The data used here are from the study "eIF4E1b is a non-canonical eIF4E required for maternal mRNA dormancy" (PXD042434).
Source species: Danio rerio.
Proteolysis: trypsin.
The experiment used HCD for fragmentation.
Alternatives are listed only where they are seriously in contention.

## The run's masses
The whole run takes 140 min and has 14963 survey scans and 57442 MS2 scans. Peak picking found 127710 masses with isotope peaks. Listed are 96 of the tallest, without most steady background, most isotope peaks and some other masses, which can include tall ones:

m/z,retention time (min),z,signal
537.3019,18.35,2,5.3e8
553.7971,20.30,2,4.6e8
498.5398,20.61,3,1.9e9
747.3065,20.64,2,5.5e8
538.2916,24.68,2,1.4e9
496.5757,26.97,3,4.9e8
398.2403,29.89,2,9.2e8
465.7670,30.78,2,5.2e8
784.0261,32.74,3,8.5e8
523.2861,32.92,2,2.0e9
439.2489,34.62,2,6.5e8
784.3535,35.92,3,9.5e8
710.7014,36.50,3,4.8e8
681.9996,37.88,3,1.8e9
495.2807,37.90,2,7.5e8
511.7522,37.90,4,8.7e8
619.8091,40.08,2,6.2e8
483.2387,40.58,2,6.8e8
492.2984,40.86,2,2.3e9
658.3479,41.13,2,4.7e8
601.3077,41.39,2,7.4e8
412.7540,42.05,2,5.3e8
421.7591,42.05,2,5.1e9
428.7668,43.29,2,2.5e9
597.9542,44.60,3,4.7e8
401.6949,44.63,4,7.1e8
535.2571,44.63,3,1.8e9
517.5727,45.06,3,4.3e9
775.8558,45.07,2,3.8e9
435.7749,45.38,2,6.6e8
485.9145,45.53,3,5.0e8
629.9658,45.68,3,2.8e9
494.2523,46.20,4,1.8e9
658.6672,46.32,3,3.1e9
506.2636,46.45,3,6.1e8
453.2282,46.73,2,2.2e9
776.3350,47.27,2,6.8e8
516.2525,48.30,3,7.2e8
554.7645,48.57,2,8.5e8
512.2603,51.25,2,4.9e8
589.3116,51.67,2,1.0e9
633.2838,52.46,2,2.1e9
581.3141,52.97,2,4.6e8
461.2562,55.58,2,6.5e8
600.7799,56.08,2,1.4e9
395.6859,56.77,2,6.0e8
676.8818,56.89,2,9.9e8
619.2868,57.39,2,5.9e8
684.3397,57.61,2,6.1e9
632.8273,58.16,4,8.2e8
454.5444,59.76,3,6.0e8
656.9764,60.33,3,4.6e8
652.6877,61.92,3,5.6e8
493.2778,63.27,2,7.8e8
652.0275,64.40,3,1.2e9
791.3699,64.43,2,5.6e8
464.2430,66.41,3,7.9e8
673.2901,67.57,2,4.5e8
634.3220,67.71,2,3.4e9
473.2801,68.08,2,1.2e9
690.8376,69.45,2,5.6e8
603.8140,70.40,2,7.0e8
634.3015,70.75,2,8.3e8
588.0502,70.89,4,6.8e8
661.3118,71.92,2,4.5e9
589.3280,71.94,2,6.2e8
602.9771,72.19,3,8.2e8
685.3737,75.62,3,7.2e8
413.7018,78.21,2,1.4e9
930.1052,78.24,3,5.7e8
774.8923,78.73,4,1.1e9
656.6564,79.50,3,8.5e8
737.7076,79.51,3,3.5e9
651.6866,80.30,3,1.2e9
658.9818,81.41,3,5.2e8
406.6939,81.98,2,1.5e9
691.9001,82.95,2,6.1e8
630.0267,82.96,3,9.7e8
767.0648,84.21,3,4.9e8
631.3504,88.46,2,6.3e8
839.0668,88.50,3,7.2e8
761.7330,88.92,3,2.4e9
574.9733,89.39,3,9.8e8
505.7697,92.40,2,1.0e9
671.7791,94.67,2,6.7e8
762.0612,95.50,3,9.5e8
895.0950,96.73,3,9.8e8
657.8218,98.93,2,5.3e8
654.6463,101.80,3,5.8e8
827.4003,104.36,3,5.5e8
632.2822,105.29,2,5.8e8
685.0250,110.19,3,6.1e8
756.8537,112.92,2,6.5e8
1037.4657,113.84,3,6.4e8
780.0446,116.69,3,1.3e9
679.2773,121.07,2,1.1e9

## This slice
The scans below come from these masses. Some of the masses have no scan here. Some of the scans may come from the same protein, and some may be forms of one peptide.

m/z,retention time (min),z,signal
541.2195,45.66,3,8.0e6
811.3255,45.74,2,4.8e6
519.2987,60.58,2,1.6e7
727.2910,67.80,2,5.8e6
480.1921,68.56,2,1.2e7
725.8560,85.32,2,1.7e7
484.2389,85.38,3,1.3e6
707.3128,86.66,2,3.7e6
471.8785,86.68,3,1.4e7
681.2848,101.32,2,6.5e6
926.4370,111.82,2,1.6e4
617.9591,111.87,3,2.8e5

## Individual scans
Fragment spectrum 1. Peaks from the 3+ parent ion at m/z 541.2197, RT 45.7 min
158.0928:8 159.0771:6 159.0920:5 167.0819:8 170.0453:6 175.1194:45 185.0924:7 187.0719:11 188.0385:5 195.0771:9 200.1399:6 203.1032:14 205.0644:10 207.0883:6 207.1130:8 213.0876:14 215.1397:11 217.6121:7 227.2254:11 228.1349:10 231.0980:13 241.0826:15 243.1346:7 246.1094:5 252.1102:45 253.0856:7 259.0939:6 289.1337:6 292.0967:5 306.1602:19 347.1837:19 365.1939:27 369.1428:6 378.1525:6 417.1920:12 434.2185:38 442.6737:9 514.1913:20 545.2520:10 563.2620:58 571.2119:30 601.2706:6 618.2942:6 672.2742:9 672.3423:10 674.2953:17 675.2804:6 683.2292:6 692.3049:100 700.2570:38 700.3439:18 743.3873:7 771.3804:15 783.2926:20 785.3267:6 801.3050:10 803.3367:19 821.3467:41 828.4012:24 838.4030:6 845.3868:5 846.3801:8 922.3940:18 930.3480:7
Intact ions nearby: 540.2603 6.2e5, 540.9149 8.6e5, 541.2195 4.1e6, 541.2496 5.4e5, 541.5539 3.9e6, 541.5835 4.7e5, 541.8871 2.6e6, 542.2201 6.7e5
Identified fragments:
- 175.1194: y1 +R
- 306.1602: y2 +M
- 434.2185: y3 +Q
- 217.6121: y3++
- 563.2620: y4 +E
- 692.3049: y5 +E
- 821.3467: y6 +E
- 922.3940: y7 +T
- 252.1102: b2 +HN
- 365.1939: b3 +L
- 514.1913: b4 +C[+45.9877]
- 571.2119: b5 +G
- 700.2570: b6 +E
- 801.3050: b7 +T
- 930.3480: b8 +E
- 158.0928: y1-NH3
- 289.1337: y2-NH3
- 417.1920: y3-NH3
- 545.2520: y4-H2O
- 674.2953: y5-H2O
- 675.2804: y5-NH3
- 803.3367: y6-H2O
- 347.1837: b3-H2O
- 683.2292: b6-NH3
- 783.2926: b7-H2O
- 159.0771: int GE-CO
- 187.0719: int GE
- 200.1399: int NL-CO
- 203.1032: int ET-CO
- 213.0876: int ET-H2O
- 228.1349: int NL
- 231.0980: int ET
- 241.0826: int EE-H2O
- 259.0939: int EE
Candidate: HNLC[+45.9877]GETEEEQMR (probable, 90%)
From: glutathione transferase (gstm.1, Q6PFJ6)

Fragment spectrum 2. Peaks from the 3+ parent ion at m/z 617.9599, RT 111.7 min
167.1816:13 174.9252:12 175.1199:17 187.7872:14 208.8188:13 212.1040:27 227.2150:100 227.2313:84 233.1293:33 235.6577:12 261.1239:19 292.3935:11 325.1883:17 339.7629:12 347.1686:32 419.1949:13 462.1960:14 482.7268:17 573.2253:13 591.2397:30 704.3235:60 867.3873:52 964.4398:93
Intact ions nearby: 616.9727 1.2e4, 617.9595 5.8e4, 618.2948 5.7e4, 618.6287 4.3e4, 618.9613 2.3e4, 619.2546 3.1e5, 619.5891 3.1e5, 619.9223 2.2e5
Identified fragments:
- 175.1199: y1 +R
- 347.1686: y3 +GD
- 462.1960: y4 +D
- 591.2397: y5 +E
- 704.3235: y6 +L
- 867.3873: y7 +Y
- 964.4398: y8 +P
- 482.7268: y8++
- 573.2253: y5-H2O
- 212.1040: int PN
- 233.1293: int PY-CO
- 261.1239: int PY
- 325.1883: int PNL
Candidate: LGMDFPNLPYLEDGDR (probable, 90%)
From: glutathione transferase (gstm.1, Q6PFJ6)

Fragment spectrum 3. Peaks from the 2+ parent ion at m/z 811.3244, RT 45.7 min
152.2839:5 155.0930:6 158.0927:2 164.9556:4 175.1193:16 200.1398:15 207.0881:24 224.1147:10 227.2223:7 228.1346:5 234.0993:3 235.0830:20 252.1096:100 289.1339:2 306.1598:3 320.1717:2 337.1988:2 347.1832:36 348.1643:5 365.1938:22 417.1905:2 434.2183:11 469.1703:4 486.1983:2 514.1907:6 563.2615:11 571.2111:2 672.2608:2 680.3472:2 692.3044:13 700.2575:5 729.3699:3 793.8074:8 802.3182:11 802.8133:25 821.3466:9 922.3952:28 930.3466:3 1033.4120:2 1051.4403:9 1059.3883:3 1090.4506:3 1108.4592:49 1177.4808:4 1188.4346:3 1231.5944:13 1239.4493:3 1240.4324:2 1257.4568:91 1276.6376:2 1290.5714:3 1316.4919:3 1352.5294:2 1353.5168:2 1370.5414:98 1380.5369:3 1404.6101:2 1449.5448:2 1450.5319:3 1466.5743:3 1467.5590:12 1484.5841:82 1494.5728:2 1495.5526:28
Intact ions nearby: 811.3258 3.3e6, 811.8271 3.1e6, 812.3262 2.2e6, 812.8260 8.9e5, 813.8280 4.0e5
Same neutral mass as scan 1, at another charge and at about the same time. The peaks in common include that scan's b8, y1, y2, y3, y4, y5, y6 and y7.
Identified fragments:
- 175.1193: y1 +R
- 306.1598: y2 +M
- 434.2183: y3 +Q
- 563.2615: y4 +E
- 692.3044: y5 +E
- 821.3466: y6 +E
- 922.3952: y7 +T
- 1051.4403: y8 +E
- 1108.4592: y9 +G
- 1257.4568: y10 +C[+45.9877]
- 1370.5414: y11 +L
- 1484.5841: y12 +N
- 252.1096: b2 +HN
- 365.1938: b3 +L
- 514.1907: b4 +C[+45.9877]
- 571.2111: b5 +G
- 700.2575: b6 +E
- 930.3466: b8 +TE
- 1059.3883: b9 +E
- 1188.4346: b10 +E
- 1316.4919: b11 +Q
- 158.0927: y1-NH3
- 289.1339: y2-NH3
- 417.1905: y3-NH3
- 1090.4506: y9-H2O
- 1239.4493: y10-H2O
- 1240.4324: y10-NH3
- 1352.5294: y11-H2O
- 1353.5168: y11-NH3
- 1466.5743: y12-H2O
- 1467.5590: y12-NH3
- 234.0993: b2-H2O
- 235.0830: b2-NH3
- 347.1832: b3-H2O
- 348.1643: b3-NH3
- 224.1147: a2
- 337.1988: a3
- 486.1983: a4
- 672.2608: a6
- 802.3182: parent-H2O++
- 802.8133: parent-NH3++
- 200.1398: int NL-CO
- 228.1346: int NL
Candidate: HNLC[+45.9877]GETEEEQMR (probable, 90%)
From: glutathione transferase (gstm.1, Q6PFJ6)

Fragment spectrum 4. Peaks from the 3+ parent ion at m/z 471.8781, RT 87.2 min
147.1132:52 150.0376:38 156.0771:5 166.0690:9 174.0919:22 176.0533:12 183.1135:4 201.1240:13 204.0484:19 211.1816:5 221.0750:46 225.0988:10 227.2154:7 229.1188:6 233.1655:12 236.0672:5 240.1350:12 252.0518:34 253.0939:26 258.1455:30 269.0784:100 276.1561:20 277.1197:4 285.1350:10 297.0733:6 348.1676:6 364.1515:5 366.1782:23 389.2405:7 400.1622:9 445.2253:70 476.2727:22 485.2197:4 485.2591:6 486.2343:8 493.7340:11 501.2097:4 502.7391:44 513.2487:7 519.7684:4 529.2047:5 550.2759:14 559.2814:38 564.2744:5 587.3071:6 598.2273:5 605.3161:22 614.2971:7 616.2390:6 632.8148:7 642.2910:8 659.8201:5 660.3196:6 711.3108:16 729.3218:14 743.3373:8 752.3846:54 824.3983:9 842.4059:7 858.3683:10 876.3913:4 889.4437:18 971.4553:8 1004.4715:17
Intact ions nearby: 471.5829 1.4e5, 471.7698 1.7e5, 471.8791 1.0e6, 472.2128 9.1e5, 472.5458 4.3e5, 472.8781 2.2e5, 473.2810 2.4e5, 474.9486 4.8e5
Identified fragments:
- 147.1132: y1 +K
- 276.1561: y2 +E
- 389.2405: y3 +L
- 476.2727: y4 +S
- 605.3161: y5 +E
- 752.3846: y6 +F
- 889.4437: y7 +H
- 445.2253: y7++
- 1004.4715: y8 +D
- 502.7391: y8++
- 559.2814: y9++ +L
- 632.8148: y10++ +F
- 297.0733: b2 +C[+45.9877]F
- 258.1455: y2-H2O
- 587.3071: y5-H2O
- 493.7340: y8-H2O++
- 550.2759: y9-H2O++
- 269.0784: a2
- 183.1135: int SL-H2O
- 201.1240: int SL
- 225.0988: int DH-CO
- 229.1188: int LD
- 253.0939: int DH
- 277.1197: int FE
- 285.1350: int HF
- 364.1515: int FES
- 366.1782: int LDH
- 400.1622: int DHF
- 501.2097: int HFES
- 513.2487: int FLDH
- 529.2047: int DHFE
Candidate: C[+45.9877]FLDHFESLEK (probable, 90%)
From: glutathione transferase (gstm.1, Q6PFJ6)

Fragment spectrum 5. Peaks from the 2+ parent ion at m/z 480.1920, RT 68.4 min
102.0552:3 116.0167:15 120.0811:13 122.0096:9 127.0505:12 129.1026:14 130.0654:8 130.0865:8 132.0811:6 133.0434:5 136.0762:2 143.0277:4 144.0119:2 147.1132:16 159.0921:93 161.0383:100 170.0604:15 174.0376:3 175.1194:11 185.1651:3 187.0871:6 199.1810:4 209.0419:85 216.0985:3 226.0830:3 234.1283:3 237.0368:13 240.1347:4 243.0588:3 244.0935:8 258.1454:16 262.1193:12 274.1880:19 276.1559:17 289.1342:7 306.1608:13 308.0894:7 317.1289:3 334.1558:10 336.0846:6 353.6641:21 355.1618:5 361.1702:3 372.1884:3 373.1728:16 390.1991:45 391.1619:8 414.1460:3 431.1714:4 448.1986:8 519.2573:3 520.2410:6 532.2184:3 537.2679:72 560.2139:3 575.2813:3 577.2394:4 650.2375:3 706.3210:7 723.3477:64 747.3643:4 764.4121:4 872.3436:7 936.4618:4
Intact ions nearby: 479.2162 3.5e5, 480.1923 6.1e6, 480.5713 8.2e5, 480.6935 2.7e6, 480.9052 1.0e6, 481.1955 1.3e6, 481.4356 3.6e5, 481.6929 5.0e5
Identified fragments:
- 147.1132: y1 +K
- 276.1559: y2 +E
- 390.1991: y3 +N
- 537.2679: y4 +F
- 723.3477: y5 +W
- 872.3436: y6 +C[+45.9877]
- 237.0368: b2 +SC[+45.9877]
- 129.1026: y1-H2O
- 130.0865: y1-NH3
- 258.1454: y2-H2O
- 372.1884: y3-H2O
- 373.1728: y3-NH3
- 519.2573: y4-H2O
- 520.2410: y4-NH3
- 706.3210: y5-NH3
- 353.6641: y5-NH3++
- 209.0419: a2
- 216.0985: int NE-CO
- 226.0830: int NE-H2O
- 244.0935: int NE
- 262.1193: int FN
- 306.1608: int WF-CO
- 308.0894: int C[+45.9877]W-CO
- 334.1558: int WF
- 336.0846: int C[+45.9877]W
- 391.1619: int FNE
- 448.1986: int WFN
- 577.2394: int WFNE
- 102.0552: Imm-E
- 120.0811: Imm-F
- 159.0921: Imm-W
Candidate: SC[+45.9877]WFNEK (probable, 90%)
From: glutathione transferase (gstm.1, Q6PFJ6)

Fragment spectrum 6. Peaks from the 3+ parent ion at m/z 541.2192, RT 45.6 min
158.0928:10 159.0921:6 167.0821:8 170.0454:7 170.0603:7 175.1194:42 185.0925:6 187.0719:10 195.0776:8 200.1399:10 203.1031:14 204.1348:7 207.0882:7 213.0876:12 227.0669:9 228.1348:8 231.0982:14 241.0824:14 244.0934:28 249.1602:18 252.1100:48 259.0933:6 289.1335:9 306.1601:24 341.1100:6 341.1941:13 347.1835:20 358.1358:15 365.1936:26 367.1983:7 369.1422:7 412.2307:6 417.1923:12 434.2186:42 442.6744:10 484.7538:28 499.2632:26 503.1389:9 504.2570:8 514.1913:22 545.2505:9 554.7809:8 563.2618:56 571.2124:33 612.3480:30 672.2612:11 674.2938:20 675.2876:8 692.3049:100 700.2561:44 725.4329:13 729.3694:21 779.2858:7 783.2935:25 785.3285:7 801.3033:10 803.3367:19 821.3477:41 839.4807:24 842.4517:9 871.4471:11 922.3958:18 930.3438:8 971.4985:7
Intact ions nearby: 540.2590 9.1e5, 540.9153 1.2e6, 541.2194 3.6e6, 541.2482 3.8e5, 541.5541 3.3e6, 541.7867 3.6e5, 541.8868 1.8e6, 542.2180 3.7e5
Same precursor as scan 1 and at about the same time. The peaks in common include that scan's b8, y1, y2, y3, y4, y5, y6 and y7.
Identified fragments:
- 175.1194: y1 +R
- 306.1601: y2 +M
- 434.2186: y3 +Q
- 563.2618: y4 +E
- 692.3049: y5 +E
- 821.3477: y6 +E
- 922.3958: y7 +T
- 252.1100: b2 +HN
- 365.1936: b3 +L
- 514.1913: b4 +C[+45.9877]
- 571.2124: b5 +G
- 700.2561: b6 +E
- 801.3033: b7 +T
- 930.3438: b8 +E
- 158.0928: y1-NH3
- 289.1335: y2-NH3
- 417.1923: y3-NH3
- 545.2505: y4-H2O
- 674.2938: y5-H2O
- 803.3367: y6-H2O
- 347.1835: b3-H2O
- 783.2935: b7-H2O
- 672.2612: a6
- 187.0719: int GE
- 200.1399: int NL-CO
- 203.1031: int ET-CO
- 213.0876: int ET-H2O
- 228.1348: int NL
- 231.0982: int ET
- 241.0824: int EE-H2O
- 259.0933: int EE
Candidate: HNLC[+45.9877]GETEEEQMR (probable, 90%)
From: glutathione transferase (gstm.1, Q6PFJ6)

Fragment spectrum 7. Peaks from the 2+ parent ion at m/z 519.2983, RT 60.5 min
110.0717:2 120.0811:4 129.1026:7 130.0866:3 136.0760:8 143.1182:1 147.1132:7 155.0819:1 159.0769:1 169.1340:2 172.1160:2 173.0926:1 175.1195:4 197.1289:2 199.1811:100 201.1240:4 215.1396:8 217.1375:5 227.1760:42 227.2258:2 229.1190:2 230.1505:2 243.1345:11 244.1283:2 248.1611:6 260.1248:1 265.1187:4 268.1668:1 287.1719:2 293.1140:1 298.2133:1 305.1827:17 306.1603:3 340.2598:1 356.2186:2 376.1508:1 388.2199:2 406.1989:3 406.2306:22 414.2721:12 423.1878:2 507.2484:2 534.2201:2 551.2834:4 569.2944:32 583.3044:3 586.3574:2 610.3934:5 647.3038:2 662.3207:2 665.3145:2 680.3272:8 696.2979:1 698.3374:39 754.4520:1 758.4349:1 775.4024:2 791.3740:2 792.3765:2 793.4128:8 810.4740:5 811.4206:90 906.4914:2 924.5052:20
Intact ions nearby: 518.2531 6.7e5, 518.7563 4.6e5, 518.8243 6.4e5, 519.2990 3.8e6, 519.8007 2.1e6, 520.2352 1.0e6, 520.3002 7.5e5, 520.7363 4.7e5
Identified fragments:
- 147.1132: y1 +K
- 248.1611: y2 +T
- 305.1827: y3 +G
- 406.2306: y4 +T
- 569.2944: y5 +Y
- 698.3374: y6 +E
- 811.4206: y7 +L
- 924.5052: y8 +L
- 227.1760: b2 +LL
- 340.2598: b3 +L
- 129.1026: y1-H2O
- 130.0866: y1-NH3
- 230.1505: y2-H2O
- 287.1719: y3-H2O
- 388.2199: y4-H2O
- 551.2834: y5-H2O
- 680.3272: y6-H2O
- 793.4128: y7-H2O
- 906.4914: y8-H2O
- 199.1811: a2
- 159.0769: int TG
- 215.1396: int LE-CO
- 243.1345: int LE
- 260.1248: int TGT
- 265.1187: int YT
- 293.1140: int EY
- 356.2186: int LLE
- 406.1989: int LEY
- 423.1878: int YTGT
- 507.2484: int LEYT
- 136.0760: Imm-Y
Candidate: LLLEYTGTK (secure, 99%)
From: glutathione transferase (gstm.1, Q6PFJ6)

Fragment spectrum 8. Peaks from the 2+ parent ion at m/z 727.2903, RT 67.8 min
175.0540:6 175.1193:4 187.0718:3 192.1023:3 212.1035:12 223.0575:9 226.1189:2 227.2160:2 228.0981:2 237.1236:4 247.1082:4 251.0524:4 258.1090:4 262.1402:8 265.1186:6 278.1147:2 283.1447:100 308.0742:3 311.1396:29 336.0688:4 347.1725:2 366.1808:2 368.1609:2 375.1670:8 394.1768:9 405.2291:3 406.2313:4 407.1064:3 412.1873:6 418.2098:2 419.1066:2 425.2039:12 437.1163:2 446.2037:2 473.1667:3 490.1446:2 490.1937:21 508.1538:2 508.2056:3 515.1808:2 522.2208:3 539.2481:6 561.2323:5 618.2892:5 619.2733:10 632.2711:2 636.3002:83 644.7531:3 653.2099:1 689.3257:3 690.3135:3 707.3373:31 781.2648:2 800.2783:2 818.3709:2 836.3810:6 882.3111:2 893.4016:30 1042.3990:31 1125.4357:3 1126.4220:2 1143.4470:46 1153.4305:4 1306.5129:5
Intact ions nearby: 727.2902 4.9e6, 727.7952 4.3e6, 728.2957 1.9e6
Identified fragments:
- 262.1402: y2 +DK
- 425.2039: y3 +Y
- 539.2481: y4 +N
- 636.3002: y5 +P
- 707.3373: y6 +A
- 836.3810: y7 +E
- 893.4016: y8 +G
- 1042.3990: y9 +C[+45.9877]
- 1143.4470: y10 +T
- 1306.5129: y11 +Y
- 311.1396: b2 +FY
- 412.1873: b3 +T
- 522.2208: y4-NH3
- 618.2892: y5-H2O
- 619.2733: y5-NH3
- 689.3257: y6-H2O
- 690.3135: y6-NH3
- 818.3709: y7-H2O
- 1125.4357: y10-H2O
- 1126.4220: y10-NH3
- 644.7531: y11-H2O++
- 394.1768: b3-H2O
- 800.2783: b7-H2O
- 283.1447: a2
- 187.0718: int GE
- 212.1035: int PN
- 223.0575: int TC[+45.9877]-CO
- 237.1236: int YT-CO
- 247.1082: int YT-H2O
- 251.0524: int TC[+45.9877]
- 258.1090: int GEA
- 265.1186: int YT
- 278.1147: int NY
- 308.0742: int TC[+45.9877]G
- 336.0688: int C[+45.9877]GE
- 375.1670: int PNY
- 407.1064: int C[+45.9877]GEA
- 437.1163: int TC[+45.9877]GE
- 446.2037: int APNY
- 490.1937: int PNYD
Candidate: FYTC[+45.9877]GEAPNYDK (probable, 90%)
From: glutathione transferase (gstm.1, Q6PFJ6)

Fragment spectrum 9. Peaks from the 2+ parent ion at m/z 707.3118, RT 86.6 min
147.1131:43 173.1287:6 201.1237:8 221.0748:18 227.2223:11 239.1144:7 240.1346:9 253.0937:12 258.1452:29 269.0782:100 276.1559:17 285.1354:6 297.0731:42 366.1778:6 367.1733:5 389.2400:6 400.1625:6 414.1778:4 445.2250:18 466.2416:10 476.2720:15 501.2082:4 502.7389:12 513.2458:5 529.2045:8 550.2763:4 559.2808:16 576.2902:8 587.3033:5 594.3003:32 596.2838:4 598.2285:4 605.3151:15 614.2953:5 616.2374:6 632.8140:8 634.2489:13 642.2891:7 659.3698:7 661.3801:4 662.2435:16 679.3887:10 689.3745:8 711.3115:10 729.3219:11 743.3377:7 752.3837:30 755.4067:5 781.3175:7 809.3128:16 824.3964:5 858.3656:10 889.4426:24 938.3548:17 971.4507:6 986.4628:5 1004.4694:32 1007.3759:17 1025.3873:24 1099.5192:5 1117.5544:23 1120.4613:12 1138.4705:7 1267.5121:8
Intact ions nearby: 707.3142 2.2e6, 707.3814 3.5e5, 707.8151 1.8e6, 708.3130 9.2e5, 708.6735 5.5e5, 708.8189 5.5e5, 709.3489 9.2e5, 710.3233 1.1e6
The same neutral mass as scan 4, in a different charge state. Recurring here: scan 4's y5, y6, y7, y7++, y8, y8++, y9++ and y10++.
Identified fragments:
- 147.1131: y1 +K
- 276.1559: y2 +E
- 389.2400: y3 +L
- 476.2720: y4 +S
- 605.3151: y5 +E
- 752.3837: y6 +F
- 889.4426: y7 +H
- 445.2250: y7++
- 1004.4694: y8 +D
- 502.7389: y8++
- 1117.5544: y9 +L
- 559.2808: y9++
- 632.8140: y10++ +F
- 297.0731: b2 +C[+45.9877]F
- 662.2435: b5 +LDH
- 809.3128: b6 +F
- 938.3548: b7 +E
- 1025.3873: b8 +S
- 1138.4705: b9 +L
- 1267.5121: b10 +E
- 258.1452: y2-H2O
- 587.3033: y5-H2O
- 986.4628: y8-H2O
- 550.2763: y9-H2O++
- 1007.3759: b8-H2O
- 1120.4613: b9-H2O
- 269.0782: a2
- 634.2489: a5
- 781.3175: a6
- 173.1287: int SL-CO
- 201.1237: int SL
- 253.0937: int DH
- 285.1354: int HF
- 366.1778: int LDH
- 400.1625: int DHF
- 414.1778: int HFE
- 501.2082: int HFES
- 513.2458: int FLDH
- 529.2045: int DHFE
Candidate: C[+45.9877]FLDHFESLEK (probable, 90%)
From: glutathione transferase (gstm.1, Q6PFJ6)

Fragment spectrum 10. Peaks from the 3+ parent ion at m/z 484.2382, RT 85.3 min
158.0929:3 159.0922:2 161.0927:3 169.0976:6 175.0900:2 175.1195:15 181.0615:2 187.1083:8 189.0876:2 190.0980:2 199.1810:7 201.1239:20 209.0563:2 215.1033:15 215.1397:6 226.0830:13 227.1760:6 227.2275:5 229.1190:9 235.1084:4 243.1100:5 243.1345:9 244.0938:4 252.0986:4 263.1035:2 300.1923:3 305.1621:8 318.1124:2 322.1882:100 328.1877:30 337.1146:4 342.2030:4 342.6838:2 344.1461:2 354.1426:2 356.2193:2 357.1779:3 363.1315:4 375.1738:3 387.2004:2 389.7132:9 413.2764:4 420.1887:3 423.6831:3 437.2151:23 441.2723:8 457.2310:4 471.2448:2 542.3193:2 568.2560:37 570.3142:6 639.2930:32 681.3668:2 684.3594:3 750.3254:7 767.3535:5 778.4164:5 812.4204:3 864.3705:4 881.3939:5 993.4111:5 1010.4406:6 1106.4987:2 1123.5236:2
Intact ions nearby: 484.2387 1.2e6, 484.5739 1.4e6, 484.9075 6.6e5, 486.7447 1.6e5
Identified fragments:
- 175.1195: y1 +R
- 322.1882: y2 +F
- 437.2151: y3 +D
- 568.2560: y4 +M
- 639.2930: y5 +A
- 767.3535: y6 +Q
- 881.3939: y7 +N
- 1010.4406: y8 +E
- 1123.5236: y9 +L
- 215.1033: b2 +VD
- 328.1877: b3 +I
- 441.2723: b4 +L
- 570.3142: b5 +E
- 684.3594: b6 +N
- 812.4204: b7 +Q
- 158.0929: y1-NH3
- 305.1621: y2-NH3
- 420.1887: y3-NH3
- 750.3254: y6-NH3
- 375.1738: y6-H2O++
- 864.3705: y7-NH3
- 993.4111: y8-NH3
- 1106.4987: y9-NH3
- 187.1083: a2
- 300.1923: a3
- 413.2764: a4
- 542.3193: a5
- 199.1810: int IL-CO
- 201.1239: int DI-CO
- 215.1397: int LE-CO
- 226.0830: int EN-H2O
- 227.1760: int IL
- 229.1190: int DI
- 235.1084: int DF-CO
- 243.1100: int NQ
- 243.1345: int LE
- 244.0938: int EN
- 263.1035: int DF
- 318.1124: int AMD
- 342.2030: int DIL
- 356.2193: int ILE
- 357.1779: int LEN
- 471.2448: int DILE
Candidate: VDILENQAMDFR (secure, 99%)
From: glutathione transferase (gstm.1, Q6PFJ6)

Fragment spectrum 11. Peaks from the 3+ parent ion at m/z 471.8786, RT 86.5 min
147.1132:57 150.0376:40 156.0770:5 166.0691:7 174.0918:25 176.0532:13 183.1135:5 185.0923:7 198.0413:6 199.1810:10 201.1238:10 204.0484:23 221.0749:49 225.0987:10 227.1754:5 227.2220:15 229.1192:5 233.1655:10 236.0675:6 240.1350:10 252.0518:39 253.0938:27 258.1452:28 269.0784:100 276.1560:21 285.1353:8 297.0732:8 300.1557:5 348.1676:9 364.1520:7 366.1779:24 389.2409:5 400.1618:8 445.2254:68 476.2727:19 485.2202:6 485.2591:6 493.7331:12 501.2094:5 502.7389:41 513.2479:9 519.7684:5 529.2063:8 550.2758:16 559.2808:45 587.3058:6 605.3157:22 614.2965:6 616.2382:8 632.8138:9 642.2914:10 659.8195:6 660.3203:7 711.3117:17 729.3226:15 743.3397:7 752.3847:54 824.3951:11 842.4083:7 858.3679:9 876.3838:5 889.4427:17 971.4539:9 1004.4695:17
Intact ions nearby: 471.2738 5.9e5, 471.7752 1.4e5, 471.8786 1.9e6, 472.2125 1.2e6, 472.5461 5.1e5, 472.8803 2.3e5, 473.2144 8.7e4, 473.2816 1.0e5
The same precursor as scan 4. The peaks in common include that scan's y5, y6, y7, y7++, y8, y8++, y9++ and y10++.
Identified fragments:
- 147.1132: y1 +K
- 276.1560: y2 +E
- 389.2409: y3 +L
- 476.2727: y4 +S
- 605.3157: y5 +E
- 752.3847: y6 +F
- 889.4427: y7 +H
- 445.2254: y7++
- 1004.4695: y8 +D
- 502.7389: y8++
- 559.2808: y9++ +L
- 632.8138: y10++ +F
- 297.0732: b2 +C[+45.9877]F
- 258.1452: y2-H2O
- 587.3058: y5-H2O
- 493.7331: y8-H2O++
- 550.2758: y9-H2O++
- 269.0784: a2
- 183.1135: int SL-H2O
- 201.1238: int SL
- 225.0987: int DH-CO
- 229.1192: int LD
- 253.0938: int DH
- 285.1353: int HF
- 364.1520: int FES
- 366.1779: int LDH
- 400.1618: int DHF
- 501.2094: int HFES
- 513.2479: int FLDH
- 529.2063: int DHFE
Candidate: C[+45.9877]FLDHFESLEK (probable, 90%)
From: glutathione transferase (gstm.1, Q6PFJ6)

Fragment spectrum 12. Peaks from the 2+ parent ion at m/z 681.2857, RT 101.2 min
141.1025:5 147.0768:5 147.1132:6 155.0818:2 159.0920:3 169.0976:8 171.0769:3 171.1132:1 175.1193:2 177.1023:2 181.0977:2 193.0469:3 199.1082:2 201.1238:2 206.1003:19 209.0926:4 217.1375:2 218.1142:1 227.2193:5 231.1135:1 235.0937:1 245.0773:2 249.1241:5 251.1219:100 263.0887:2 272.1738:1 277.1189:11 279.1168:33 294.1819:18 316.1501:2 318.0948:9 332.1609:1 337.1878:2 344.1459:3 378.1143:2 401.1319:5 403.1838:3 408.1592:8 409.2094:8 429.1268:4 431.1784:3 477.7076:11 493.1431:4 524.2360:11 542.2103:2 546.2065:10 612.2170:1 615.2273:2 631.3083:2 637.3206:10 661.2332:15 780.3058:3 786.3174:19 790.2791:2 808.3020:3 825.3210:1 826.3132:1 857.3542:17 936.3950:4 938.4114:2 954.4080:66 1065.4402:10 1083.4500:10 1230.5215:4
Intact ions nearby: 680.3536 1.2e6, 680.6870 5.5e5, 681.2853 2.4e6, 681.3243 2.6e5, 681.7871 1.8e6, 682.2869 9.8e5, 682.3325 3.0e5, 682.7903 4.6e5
Identified fragments:
- 147.1132: y1 +K
- 294.1819: y2 +F
- 409.2094: y3 +D
- 524.2360: y4 +D
- 637.3206: y5 +L
- 786.3174: y6 +C[+45.9877]
- 857.3542: y7 +A
- 954.4080: y8 +P
- 477.7076: y8++
- 1083.4500: y9 +E
- 1230.5215: y10 +F
- 279.1168: b2 +MF
- 408.1592: b3 +E
- 936.3950: y8-H2O
- 1065.4402: y9-H2O
- 251.1219: a2
- 141.1025: int PA-CO
- 169.0976: int PA
- 235.0937: int C[+45.9877]L-CO
- 249.1241: int FE-CO
- 263.0887: int C[+45.9877]L
- 277.1189: int FE
- 318.0948: int PAC[+45.9877]
- 344.1459: int LDD
- 378.1143: int C[+45.9877]LD
- 431.1784: int PAC[+45.9877]L
- 493.1431: int C[+45.9877]LDD
- 546.2065: int PAC[+45.9877]LD
- 661.2332: int PAC[+45.9877]LDD
Candidate: MFEPAC[+45.9877]LDDFK (probable, 90%)
From: glutathione transferase (gstm.1, Q6PFJ6)

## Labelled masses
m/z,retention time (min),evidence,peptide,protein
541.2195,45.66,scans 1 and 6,HNLC[+45.9877]GETEEEQMR,gstm.1
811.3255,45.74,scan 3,HNLC[+45.9877]GETEEEQMR,gstm.1
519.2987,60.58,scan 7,LLLEYTGTK,gstm.1
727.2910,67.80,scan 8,FYTC[+45.9877]GEAPNYDK,gstm.1
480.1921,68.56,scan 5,SC[+45.9877]WFNEK,gstm.1
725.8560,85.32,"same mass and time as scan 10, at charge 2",VDILENQAMDFR,gstm.1
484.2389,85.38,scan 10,VDILENQAMDFR,gstm.1
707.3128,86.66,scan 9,C[+45.9877]FLDHFESLEK,gstm.1
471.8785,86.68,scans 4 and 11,C[+45.9877]FLDHFESLEK,gstm.1
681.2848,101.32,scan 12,MFEPAC[+45.9877]LDDFK,gstm.1
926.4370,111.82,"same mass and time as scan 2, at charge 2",LGMDFPNLPYLEDGDR,gstm.1
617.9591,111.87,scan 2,LGMDFPNLPYLEDGDR,gstm.1

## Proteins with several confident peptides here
- Scans 1, 2, 3, 4, 5, 6, 7, 8, 9, 10, 11 and 12: 8 peptides of glutathione transferase (gstm.1, Q6PFJ6). These scans cover residues 19-27, 32-50, 53-68, 84-108, 168-178 and 182-192 of its 219 residues.